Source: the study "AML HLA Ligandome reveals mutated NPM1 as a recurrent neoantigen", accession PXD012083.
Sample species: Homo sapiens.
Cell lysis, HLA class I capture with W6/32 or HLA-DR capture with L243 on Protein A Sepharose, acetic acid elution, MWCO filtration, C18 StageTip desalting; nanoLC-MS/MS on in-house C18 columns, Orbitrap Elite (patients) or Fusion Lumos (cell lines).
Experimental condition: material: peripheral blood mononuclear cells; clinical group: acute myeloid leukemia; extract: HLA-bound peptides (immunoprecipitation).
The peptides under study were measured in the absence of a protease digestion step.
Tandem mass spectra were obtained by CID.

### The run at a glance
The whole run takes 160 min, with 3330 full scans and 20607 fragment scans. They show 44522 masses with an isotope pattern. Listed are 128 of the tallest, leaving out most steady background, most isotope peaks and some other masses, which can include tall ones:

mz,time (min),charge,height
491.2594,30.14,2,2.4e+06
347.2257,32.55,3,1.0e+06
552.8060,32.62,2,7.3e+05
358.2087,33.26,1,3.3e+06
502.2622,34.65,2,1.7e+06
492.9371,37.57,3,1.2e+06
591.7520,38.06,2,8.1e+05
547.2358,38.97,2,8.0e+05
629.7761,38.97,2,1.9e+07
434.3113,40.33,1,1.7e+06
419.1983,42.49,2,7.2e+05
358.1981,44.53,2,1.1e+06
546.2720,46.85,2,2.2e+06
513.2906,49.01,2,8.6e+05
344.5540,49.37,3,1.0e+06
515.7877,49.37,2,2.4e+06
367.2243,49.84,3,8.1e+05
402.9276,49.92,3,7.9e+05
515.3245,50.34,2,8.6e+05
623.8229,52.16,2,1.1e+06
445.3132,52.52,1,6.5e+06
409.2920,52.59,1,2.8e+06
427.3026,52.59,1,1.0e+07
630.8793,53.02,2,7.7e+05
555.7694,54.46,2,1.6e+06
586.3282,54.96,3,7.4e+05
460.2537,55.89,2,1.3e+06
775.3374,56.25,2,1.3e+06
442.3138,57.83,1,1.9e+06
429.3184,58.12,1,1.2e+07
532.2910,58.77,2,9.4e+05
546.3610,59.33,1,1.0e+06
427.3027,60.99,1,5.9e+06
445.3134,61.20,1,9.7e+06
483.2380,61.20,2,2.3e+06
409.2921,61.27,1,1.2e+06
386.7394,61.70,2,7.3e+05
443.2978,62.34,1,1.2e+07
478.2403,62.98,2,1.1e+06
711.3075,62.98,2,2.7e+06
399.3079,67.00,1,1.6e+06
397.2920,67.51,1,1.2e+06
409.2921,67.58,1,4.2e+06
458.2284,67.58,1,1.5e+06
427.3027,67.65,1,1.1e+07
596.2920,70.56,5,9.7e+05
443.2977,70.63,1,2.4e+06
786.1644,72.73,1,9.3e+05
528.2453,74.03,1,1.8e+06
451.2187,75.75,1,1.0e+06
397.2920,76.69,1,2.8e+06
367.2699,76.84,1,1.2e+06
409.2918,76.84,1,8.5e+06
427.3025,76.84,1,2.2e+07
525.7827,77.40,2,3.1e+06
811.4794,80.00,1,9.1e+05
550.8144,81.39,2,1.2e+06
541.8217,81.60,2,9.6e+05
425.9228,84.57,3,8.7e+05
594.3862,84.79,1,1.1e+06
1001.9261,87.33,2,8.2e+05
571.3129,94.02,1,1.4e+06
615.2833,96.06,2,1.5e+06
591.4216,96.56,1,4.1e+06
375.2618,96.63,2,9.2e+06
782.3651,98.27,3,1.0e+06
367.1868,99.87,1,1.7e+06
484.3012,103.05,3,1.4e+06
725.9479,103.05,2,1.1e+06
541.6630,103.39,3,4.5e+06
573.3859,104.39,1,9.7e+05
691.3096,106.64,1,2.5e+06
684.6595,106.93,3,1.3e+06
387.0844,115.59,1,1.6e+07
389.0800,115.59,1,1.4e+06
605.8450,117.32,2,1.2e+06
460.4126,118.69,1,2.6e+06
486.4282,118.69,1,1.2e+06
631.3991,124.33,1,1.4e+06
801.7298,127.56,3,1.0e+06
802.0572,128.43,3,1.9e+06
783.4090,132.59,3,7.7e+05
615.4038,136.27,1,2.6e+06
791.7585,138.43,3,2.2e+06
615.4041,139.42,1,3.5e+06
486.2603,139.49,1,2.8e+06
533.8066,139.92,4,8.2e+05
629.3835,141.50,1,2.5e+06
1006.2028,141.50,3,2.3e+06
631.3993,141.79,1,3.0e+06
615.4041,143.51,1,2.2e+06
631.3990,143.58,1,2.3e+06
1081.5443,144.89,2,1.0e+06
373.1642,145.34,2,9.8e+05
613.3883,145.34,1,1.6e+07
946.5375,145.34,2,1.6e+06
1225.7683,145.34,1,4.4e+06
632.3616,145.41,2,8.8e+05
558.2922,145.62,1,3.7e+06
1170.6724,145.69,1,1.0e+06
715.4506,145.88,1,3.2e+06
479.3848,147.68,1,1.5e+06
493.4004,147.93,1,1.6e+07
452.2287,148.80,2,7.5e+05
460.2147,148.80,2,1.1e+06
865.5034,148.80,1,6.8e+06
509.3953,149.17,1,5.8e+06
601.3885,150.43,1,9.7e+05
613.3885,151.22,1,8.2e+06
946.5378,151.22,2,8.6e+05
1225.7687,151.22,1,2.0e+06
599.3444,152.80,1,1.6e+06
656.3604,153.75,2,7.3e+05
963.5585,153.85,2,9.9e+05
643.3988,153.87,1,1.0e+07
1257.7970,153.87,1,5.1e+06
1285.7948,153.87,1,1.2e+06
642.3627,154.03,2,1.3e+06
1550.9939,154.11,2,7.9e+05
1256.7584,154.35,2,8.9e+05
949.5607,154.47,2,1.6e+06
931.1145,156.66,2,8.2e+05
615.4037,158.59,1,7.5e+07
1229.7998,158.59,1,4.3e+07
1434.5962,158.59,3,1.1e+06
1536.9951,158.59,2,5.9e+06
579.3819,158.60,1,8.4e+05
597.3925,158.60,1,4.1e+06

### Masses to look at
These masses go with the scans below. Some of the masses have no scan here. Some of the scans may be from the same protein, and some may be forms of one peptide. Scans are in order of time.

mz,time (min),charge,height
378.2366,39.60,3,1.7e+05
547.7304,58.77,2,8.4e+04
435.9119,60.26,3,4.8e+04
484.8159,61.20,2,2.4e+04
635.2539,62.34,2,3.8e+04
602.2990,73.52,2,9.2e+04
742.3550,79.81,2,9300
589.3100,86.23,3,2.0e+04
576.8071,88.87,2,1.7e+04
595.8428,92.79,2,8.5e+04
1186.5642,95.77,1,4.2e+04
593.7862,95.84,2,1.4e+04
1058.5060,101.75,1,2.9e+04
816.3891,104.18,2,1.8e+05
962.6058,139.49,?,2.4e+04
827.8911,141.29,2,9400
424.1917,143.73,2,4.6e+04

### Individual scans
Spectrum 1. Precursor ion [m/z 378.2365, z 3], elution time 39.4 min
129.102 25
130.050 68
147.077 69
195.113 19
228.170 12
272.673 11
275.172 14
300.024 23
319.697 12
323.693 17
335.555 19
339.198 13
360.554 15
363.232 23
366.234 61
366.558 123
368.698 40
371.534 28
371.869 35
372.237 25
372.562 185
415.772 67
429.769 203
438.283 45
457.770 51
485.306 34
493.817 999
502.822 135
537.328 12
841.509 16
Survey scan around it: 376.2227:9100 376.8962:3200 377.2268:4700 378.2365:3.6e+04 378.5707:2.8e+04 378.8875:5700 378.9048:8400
Assignments: 147.077: y1, 275.172: y2, 272.673: y5++, 323.693: b5++, 429.769: b7++, 493.817: b8++, 130.050: y1-NH3, 841.509: b7-NH3, 485.306: b8-NH3++, 372.237: p-H2O+++, 372.562: p-NH3+++, 228.170: internal VK
Sequences that fit:
1) RRYIGIVKQ [high]
Source protein: Heterogeneous nuclear ribonucleoprotein F (HNRNPF, P52597)

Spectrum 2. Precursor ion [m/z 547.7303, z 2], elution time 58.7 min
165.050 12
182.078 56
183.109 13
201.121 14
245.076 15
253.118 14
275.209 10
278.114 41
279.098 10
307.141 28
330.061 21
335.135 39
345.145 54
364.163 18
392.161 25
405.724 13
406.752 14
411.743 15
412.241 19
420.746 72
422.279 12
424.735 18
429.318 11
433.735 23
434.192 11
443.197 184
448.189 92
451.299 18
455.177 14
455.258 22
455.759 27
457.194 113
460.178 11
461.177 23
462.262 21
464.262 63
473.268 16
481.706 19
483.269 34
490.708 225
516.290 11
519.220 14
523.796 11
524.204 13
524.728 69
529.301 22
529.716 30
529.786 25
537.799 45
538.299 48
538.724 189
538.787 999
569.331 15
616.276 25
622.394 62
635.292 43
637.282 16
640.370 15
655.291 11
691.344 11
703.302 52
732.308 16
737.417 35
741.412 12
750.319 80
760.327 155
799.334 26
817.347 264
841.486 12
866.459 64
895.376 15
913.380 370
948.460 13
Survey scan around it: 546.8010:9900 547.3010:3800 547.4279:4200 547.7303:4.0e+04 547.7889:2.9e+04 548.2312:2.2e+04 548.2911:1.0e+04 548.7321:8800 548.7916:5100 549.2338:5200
Assignments: 182.078: y1, 345.145: y2, 460.178: y3, 616.276: y4, 703.302: y5, 760.327: y6, 817.347: y7, 490.708: y8++, 519.220: y9++, 278.114: b3, 335.135: b4, 392.161: b5, 635.292: b7, 750.319: b8, 913.380: b9, 457.194: b9++, 799.334: y7-H2O, 481.706: y8-H2O++, 461.177: b6-H2O, 732.308: b8-H2O, 895.376: b9-H2O, 448.189: b9-H2O++, 307.141: a4, 364.163: a5, 538.724: p-H2O++, 279.098: internal DY
Sequences that fit:
1) GGYGGSRDYY [high]
Source protein: Cold-inducible RNA-binding protein (CIRBP, Q14011)

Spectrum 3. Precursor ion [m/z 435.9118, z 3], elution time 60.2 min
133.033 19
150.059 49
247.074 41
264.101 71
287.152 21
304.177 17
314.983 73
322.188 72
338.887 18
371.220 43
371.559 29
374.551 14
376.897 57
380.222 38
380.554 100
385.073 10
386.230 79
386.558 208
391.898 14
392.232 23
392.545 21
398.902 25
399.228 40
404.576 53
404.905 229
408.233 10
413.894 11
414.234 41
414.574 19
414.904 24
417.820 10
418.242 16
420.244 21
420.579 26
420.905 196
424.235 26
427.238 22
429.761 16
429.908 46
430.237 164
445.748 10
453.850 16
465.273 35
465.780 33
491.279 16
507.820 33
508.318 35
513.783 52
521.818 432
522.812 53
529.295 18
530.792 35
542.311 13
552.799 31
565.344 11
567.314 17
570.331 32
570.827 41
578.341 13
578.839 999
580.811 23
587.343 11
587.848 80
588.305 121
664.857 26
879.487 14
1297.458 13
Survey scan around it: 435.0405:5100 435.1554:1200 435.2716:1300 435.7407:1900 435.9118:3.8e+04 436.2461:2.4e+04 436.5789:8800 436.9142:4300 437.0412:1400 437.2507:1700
Assignments: 150.059: y1, 264.101: y2, 380.222: b7++, 429.761: b8++, 465.273: b9++, 521.818: b10++, 578.839: b11++, 247.074: y2-NH3, 371.220: b7-H2O++, 570.331: b11-NH3++, 429.908: p-H2O+++, 430.237: p-NH3+++, 304.177: internal RF, 570.827: b11-NH3++ isotope
Sequences that fit:
1) GRFGRKGVAINM [fairly high]
Source protein: Eukaryotic initiation factor 4A-I (EIF4A1, P60842)

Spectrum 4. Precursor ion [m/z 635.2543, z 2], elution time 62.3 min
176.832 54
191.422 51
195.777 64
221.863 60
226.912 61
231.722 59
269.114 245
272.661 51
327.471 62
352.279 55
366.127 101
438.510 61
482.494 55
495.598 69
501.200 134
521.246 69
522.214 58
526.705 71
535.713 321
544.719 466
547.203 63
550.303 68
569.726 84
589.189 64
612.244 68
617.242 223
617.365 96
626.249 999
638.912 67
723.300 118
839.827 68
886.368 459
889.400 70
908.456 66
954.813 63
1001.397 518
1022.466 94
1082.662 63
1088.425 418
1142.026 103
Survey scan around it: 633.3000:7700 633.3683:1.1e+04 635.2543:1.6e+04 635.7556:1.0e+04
Assignments: 269.114: y2, 547.203: y4, 521.246: b5, 723.300: b7, 886.368: b8, 1001.397: b9, 501.200: b9++, 1088.425: b10, 544.719: b10++, 366.127: y3-H2O, 569.726: y9-NH3++, 535.713: b10-H2O++, 626.249: p-H2O++
Sequences that fit:
1) GGSYRDSYDSY [high]
Source protein: Cold-inducible RNA-binding protein (CIRBP, Q14011)

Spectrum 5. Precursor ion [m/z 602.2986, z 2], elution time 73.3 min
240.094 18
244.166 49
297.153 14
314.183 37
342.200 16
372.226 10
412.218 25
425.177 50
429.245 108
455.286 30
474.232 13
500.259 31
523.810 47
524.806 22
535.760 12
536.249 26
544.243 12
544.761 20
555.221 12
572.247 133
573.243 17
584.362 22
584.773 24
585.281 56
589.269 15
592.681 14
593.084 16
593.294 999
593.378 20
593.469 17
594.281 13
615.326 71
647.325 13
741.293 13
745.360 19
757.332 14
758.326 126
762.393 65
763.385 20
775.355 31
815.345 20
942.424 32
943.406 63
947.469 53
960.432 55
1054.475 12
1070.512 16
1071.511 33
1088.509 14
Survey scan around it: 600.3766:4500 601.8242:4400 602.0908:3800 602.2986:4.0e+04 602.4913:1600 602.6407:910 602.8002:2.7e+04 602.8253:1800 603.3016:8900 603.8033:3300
Assignments: 244.166: y2, 372.226: y3, 429.245: y4, 615.326: y5, 762.393: y6, 947.469: y8, 474.232: y8++, 589.269: b5, 775.355: b6, 960.432: b8, 1088.509: b9, 544.761: b9++, 412.218: y4-NH3, 745.360: y6-NH3, 240.094: b2-NH3, 425.177: b4-NH3, 572.247: b5-NH3, 757.332: b6-H2O, 758.326: b6-NH3, 815.345: b7-NH3, 942.424: b8-H2O, 943.406: b8-NH3, 1070.512: b9-H2O, 1071.511: b9-NH3, 535.760: b9-H2O++, 536.249: b9-NH3++, 593.294: p-H2O++, 314.183: internal GQK, 500.259: internal WGQK
Sequences that fit:
1) QQGQFWGQKP [high]
Source protein: Heterogeneous nuclear ribonucleoprotein U (HNRNPU, Q00839)

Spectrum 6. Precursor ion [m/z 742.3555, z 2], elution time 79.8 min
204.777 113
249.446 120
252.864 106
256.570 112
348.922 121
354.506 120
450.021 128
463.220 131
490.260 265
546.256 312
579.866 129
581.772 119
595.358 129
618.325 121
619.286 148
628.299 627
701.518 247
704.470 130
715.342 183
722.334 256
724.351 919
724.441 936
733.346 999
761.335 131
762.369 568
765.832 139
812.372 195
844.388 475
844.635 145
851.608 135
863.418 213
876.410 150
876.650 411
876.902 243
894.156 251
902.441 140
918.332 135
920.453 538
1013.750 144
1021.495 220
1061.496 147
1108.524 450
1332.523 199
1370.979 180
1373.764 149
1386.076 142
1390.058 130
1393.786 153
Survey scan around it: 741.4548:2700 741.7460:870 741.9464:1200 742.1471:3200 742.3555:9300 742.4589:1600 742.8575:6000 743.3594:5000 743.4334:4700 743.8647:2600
Assignments: 490.260: y4, 618.325: y5, 762.369: y7, 863.418: y8, 920.453: y9, 1021.495: y10, 1108.524: y11, 628.299: y12++, 463.220: b4, 722.334: b7, 902.441: y9-H2O, 619.286: y12-H2O++, 546.256: b5-H2O, 761.335: b8-H2O, 733.346: p-H2O++
Sequences that fit:
1) DIFSTGTGSQSVER [high]
Source protein: WASH complex subunit 2A (WASHC2A, Q641Q2) (or a close relative)

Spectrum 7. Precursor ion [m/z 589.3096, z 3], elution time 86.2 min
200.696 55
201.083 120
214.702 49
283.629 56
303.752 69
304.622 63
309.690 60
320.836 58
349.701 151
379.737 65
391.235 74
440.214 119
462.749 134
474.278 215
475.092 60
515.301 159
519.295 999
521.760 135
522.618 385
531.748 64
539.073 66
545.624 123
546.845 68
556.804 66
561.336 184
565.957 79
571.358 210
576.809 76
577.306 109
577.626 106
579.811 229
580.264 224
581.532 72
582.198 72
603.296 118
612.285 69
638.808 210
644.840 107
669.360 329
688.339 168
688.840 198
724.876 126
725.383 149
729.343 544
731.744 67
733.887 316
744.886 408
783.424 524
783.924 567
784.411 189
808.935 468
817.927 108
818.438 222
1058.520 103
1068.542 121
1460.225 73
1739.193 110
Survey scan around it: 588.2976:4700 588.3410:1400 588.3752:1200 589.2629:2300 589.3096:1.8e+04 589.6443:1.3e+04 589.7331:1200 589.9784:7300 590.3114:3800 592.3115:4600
Assignments: 391.235: y3, 561.336: y5, 349.701: y6++, 462.749: y8++, 519.295: y9++, 576.809: y10++, 669.360: y12++, 733.887: y13++, 783.424: y14++, 522.618: y14+++, 201.083: b2, 729.343: b7, 1068.542: b10, 603.296: b11++, 638.808: b12++, 688.339: b13++, 744.886: b14++, 808.935: b15++, 724.876: y13-H2O++, 725.383: y13-NH3++, 577.306: y10++ isotope, 688.840: b13++ isotope, 783.924: y14++ isotope
Sequences that fit:
1) AEVEGKDLPEHAVLKM [high]
Source protein: Heterogeneous nuclear ribonucleoprotein U (HNRNPU, Q00839)

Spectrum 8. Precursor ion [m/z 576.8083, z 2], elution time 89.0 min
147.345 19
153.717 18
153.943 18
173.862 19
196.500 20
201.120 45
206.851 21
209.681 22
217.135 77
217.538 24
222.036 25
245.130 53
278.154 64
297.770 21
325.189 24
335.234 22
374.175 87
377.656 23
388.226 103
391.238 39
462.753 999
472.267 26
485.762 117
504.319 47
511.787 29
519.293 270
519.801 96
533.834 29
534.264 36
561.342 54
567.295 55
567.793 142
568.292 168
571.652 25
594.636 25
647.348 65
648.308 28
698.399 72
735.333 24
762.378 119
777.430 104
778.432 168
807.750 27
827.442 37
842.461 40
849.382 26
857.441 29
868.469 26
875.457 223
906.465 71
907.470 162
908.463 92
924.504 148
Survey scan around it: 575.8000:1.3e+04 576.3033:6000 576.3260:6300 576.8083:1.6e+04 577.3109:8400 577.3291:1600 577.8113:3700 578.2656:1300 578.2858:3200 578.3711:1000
Relative to scan 7, this peptide measures about 613.30 Da lighter. The peaks in common include that scan's y3, y5, y8++ and y9++.
Assignments: 278.154: y2, 391.238: y3, 561.342: y5, 698.399: y6, 827.442: y7, 924.504: y8, 462.753: y8++, 519.293: y9++, 762.378: b7, 875.457: b8, 907.470: y8-NH3, 857.441: b8-H2O, 201.120: a2, 568.292: p-NH3++, 534.264: internal PEHAV, 647.348: internal PEHAVL
Sequences that fit:
1) DLPEHAVLKM [high]
Source protein: Heterogeneous nuclear ribonucleoprotein U (HNRNPU, Q00839)

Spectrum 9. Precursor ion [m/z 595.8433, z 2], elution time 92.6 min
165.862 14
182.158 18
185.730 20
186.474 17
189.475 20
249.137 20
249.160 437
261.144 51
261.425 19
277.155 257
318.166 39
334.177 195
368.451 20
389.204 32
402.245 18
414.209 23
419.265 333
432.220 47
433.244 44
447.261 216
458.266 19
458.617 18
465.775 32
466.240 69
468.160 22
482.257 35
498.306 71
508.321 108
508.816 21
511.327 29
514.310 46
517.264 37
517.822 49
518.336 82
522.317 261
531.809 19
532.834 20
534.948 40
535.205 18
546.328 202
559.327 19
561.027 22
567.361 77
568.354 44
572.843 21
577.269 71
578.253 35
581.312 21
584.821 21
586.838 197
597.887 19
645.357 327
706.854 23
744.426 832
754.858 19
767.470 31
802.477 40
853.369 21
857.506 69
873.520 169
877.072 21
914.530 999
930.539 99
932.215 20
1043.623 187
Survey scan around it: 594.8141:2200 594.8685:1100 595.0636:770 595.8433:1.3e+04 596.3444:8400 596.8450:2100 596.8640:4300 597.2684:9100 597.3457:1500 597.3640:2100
Assignments: 261.144: y2, 318.166: y3, 389.204: y4, 517.264: y5, 645.357: y6, 744.426: y7, 857.506: y8, 914.530: y9, 514.310: y10++, 277.155: b2, 334.177: b3, 447.261: b4, 546.328: b5, 802.477: b7, 873.520: b8, 930.539: b9, 465.775: b9++, 1043.623: b10, 522.317: b10++, 249.160: a2, 419.265: a4, 518.336: a5, 586.838: p-H2O++
Sequences that fit:
1) YIGIVKQAGLE [high]
Source protein: Heterogeneous nuclear ribonucleoprotein F (HNRNPF, P52597)

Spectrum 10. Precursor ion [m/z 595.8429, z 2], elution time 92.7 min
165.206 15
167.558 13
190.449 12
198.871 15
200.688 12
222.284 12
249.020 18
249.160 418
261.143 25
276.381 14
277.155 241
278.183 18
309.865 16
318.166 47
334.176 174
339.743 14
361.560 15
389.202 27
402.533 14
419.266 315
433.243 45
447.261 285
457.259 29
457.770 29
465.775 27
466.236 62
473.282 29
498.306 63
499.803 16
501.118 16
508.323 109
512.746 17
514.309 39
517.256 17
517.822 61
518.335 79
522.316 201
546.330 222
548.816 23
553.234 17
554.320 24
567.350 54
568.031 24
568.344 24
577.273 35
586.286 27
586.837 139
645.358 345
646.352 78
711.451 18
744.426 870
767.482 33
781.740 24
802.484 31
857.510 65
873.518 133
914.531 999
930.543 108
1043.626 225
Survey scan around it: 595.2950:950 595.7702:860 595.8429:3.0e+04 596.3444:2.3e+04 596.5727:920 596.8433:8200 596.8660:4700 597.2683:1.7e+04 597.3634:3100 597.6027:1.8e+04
Same precursor as scan 9 and at about the same time. Recurring here: that scan's y3, y4, y5, y6, y7, y8, y9 and y10++.
Assignments: 261.143: y2, 318.166: y3, 389.202: y4, 517.256: y5, 645.358: y6, 744.426: y7, 857.510: y8, 914.531: y9, 457.770: y9++, 514.309: y10++, 277.155: b2, 334.176: b3, 447.261: b4, 546.330: b5, 802.484: b7, 873.518: b8, 930.543: b9, 465.775: b9++, 1043.626: b10, 522.316: b10++, 457.259: b9-NH3++, 249.160: a2, 419.266: a4, 518.335: a5, 586.837: p-H2O++
Sequences that fit:
1) YIGIVKQAGLE [high]
Source protein: Heterogeneous nuclear ribonucleoprotein F (HNRNPF, P52597)

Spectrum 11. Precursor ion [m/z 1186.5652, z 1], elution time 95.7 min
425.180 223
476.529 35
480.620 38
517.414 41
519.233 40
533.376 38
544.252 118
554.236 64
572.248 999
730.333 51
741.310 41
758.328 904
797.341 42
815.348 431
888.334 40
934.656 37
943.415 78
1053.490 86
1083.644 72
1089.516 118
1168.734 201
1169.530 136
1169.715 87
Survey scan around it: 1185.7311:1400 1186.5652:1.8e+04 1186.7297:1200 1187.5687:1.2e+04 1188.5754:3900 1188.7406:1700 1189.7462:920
Relative to scan 5, the neutral mass is about 17.02 Da lighter. Shifted by that mass: that scan's b5 to 572.248, b6 to 758.328, b8 to 943.415.
Assignments: 425.180: b4, 572.248: b5, 758.328: b6, 815.348: b7, 943.415: b8, 554.236: b5-H2O, 797.341: b7-H2O, 1053.490: b9-H2O, 544.252: a5, 730.333: a6
Sequences that fit:
1) [-17.0265]-QQGQFWGQKP [high]
Source protein: Heterogeneous nuclear ribonucleoprotein U (HNRNPU, Q00839)

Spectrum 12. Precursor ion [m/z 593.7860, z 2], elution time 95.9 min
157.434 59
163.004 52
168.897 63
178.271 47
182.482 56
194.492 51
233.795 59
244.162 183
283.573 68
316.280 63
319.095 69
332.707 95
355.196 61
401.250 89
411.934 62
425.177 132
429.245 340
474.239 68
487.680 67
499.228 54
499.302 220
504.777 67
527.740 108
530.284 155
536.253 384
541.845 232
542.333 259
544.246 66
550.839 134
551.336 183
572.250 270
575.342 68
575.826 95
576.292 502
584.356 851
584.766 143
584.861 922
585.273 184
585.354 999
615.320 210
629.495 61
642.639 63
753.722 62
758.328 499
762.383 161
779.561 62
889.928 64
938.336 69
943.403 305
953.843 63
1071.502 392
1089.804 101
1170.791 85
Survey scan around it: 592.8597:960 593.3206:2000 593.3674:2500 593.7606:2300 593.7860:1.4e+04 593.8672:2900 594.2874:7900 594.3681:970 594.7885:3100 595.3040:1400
The same neutral mass as scan 11, at another charge and at about the same time. Shared peaks include that scan's b4, b5, b6 and b8.
Assignments: 244.162: y2, 429.245: y4, 615.320: y5, 762.383: y6, 474.239: y8++, 425.177: b4, 572.250: b5, 758.328: b6, 943.403: b8, 1071.502: b9, 536.253: b9++, 355.196: y3-NH3, 527.740: b9-NH3++, 544.246: a5, 585.273: p-NH3++
Sequences that fit:
1) [-17.0265]-QQGQFWGQKP [high]
Source protein: Heterogeneous nuclear ribonucleoprotein U (HNRNPU, Q00839)

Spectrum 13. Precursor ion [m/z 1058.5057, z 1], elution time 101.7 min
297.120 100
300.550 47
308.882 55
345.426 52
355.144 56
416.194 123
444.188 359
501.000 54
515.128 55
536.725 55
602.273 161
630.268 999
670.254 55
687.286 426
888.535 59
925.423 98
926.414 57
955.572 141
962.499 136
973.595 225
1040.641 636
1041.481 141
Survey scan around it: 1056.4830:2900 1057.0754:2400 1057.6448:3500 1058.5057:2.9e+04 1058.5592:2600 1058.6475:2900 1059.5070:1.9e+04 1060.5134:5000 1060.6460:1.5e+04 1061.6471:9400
Compared with scan 12, the neutral mass is about 128.06 Da lighter. Shifted by that mass: that scan's b4 to 297.120 (b3 here), b5 to 444.188 (b4 here), b6 to 630.268 (b5 here).
Assignments: 297.120: b3, 444.188: b4, 630.268: b5, 687.286: b6, 670.254: b6-NH3, 925.423: b8-H2O, 926.414: b8-NH3, 416.194: a4, 602.273: a5, 1041.481: p-NH3
Sequences that fit:
1) [-17.0265]-QGQFWGQKP [fairly high]
Source protein: Heterogeneous nuclear ribonucleoprotein U (HNRNPU, Q00839)

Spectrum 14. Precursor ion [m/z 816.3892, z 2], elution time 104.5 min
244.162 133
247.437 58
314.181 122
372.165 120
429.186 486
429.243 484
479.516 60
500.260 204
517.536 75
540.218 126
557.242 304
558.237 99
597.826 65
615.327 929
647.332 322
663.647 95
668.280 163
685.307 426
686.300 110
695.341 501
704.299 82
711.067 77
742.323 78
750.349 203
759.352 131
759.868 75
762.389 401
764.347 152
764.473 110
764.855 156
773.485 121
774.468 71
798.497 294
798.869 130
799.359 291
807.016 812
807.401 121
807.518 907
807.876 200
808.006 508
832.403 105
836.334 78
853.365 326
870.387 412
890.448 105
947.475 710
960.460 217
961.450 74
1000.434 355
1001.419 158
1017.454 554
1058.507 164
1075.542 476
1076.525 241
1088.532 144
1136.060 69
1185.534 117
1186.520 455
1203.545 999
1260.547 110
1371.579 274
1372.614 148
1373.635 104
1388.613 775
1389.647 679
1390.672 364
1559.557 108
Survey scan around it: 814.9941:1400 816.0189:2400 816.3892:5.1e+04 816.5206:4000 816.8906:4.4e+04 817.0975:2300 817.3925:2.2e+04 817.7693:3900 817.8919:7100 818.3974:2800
Relative to scan 5, this peptide measures about 428.18 Da heavier. Shared peaks include scan 5's y2, y4, y5, y6 and y8. Moved by the same mass: that scan's b5 to 1017.454 (b8 here), b6 to 1203.545 (b9 here), b8 to 1388.613 (b11 here).
Assignments: 244.162: y2, 429.243: y4, 615.327: y5, 762.389: y6, 890.448: y7, 947.475: y8, 1075.542: y9, 1389.647: y11, 695.341: y11++, 429.186: b3, 557.242: b4, 685.307: b5, 742.323: b6, 870.387: b7, 1017.454: b8, 1203.545: b9, 1260.547: b10, 1388.613: b11, 1058.507: y9-NH3, 540.218: b4-NH3, 668.280: b5-NH3, 853.365: b7-NH3, 1000.434: b8-NH3, 1185.534: b9-H2O, 1186.520: b9-NH3, 1371.579: b11-NH3, 750.349: b12-NH3++, 807.876: p-NH3++, 314.181: internal GQK, 372.165: internal WGQ, 500.260: internal WGQK
Sequences that fit:
1) NQWQQGQFWGQKP [high]
Source protein: Heterogeneous nuclear ribonucleoprotein U (HNRNPU, Q00839)

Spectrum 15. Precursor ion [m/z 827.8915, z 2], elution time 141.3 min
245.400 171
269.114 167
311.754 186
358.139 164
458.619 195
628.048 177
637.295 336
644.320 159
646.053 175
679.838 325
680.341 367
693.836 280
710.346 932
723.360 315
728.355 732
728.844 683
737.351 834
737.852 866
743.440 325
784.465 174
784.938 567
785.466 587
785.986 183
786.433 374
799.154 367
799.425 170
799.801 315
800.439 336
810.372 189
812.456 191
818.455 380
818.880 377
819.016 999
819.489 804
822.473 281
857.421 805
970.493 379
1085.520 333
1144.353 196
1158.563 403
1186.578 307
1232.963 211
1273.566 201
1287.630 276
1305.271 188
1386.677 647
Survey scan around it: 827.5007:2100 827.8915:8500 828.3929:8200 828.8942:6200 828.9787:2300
Assignments: 269.114: y2, 710.346: y6, 857.421: y7, 970.493: y8, 1085.520: y9, 1186.578: y10, 1287.630: y11, 644.320: y11++, 1158.563: b10, 1273.566: b11, 637.295: b11++, 1386.677: b12, 693.836: b12++, 737.351: b13++, 737.852: y13-NH3++, 728.355: b13-H2O++, 728.844: b13-NH3++, 818.880: p-H2O++
Sequences that fit:
1) YGFTTDLFGRDLSY [high]
Source protein: Heterogeneous nuclear ribonucleoprotein F (HNRNPF, P52597)

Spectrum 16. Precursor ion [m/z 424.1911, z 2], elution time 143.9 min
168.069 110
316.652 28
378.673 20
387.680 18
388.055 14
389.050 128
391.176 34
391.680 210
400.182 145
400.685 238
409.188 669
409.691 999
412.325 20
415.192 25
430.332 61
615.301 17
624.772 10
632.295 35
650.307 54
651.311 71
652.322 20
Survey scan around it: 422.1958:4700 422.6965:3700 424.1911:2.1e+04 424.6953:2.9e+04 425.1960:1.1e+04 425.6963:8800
Assignments: none made
Sequences that fit: unknown

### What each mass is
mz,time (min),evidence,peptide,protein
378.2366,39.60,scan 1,RRYIGIVKQ,HNRNPF
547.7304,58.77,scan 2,GGYGGSRDYY,CIRBP
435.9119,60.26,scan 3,GRFGRKGVAINM,EIF4A1
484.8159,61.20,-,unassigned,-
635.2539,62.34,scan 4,GGSYRDSYDSY,CIRBP
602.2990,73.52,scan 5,QQGQFWGQKP,HNRNPU
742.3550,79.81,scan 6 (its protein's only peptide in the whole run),DIFSTGTGSQSVER,WASHC2A (or a close relative) (rests on one peptide)
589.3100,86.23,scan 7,AEVEGKDLPEHAVLKM,HNRNPU
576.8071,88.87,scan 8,DLPEHAVLKM,HNRNPU
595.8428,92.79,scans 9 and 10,YIGIVKQAGLE,HNRNPF
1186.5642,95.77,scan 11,[-17.0265]-QQGQFWGQKP,HNRNPU
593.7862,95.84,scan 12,[-17.0265]-QQGQFWGQKP,HNRNPU
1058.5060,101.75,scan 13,[-17.0265]-QGQFWGQKP,HNRNPU
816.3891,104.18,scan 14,NQWQQGQFWGQKP,HNRNPU
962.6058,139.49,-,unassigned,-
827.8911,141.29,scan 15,YGFTTDLFGRDLSY,HNRNPF
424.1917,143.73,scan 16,unassigned,-

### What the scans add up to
- Scans 1, 9, 10 and 15: 3 peptides of Heterogeneous nuclear ribonucleoprotein F (HNRNPF, P52597). These scans cover residues 217-229 and 253-266 of its 415 residues.
- Scans 2 and 4: 2 peptides of Cold-inducible RNA-binding protein (CIRBP, Q14011). These scans cover residues 133-142 and 157-167 of its 172 residues.
- Scans 5, 7, 8, 11, 12, 13 and 14: 5 peptides of Heterogeneous nuclear ribonucleoprotein U (HNRNPU, Q00839). These scans cover residues 621-636 and 803-815 of its 825 residues.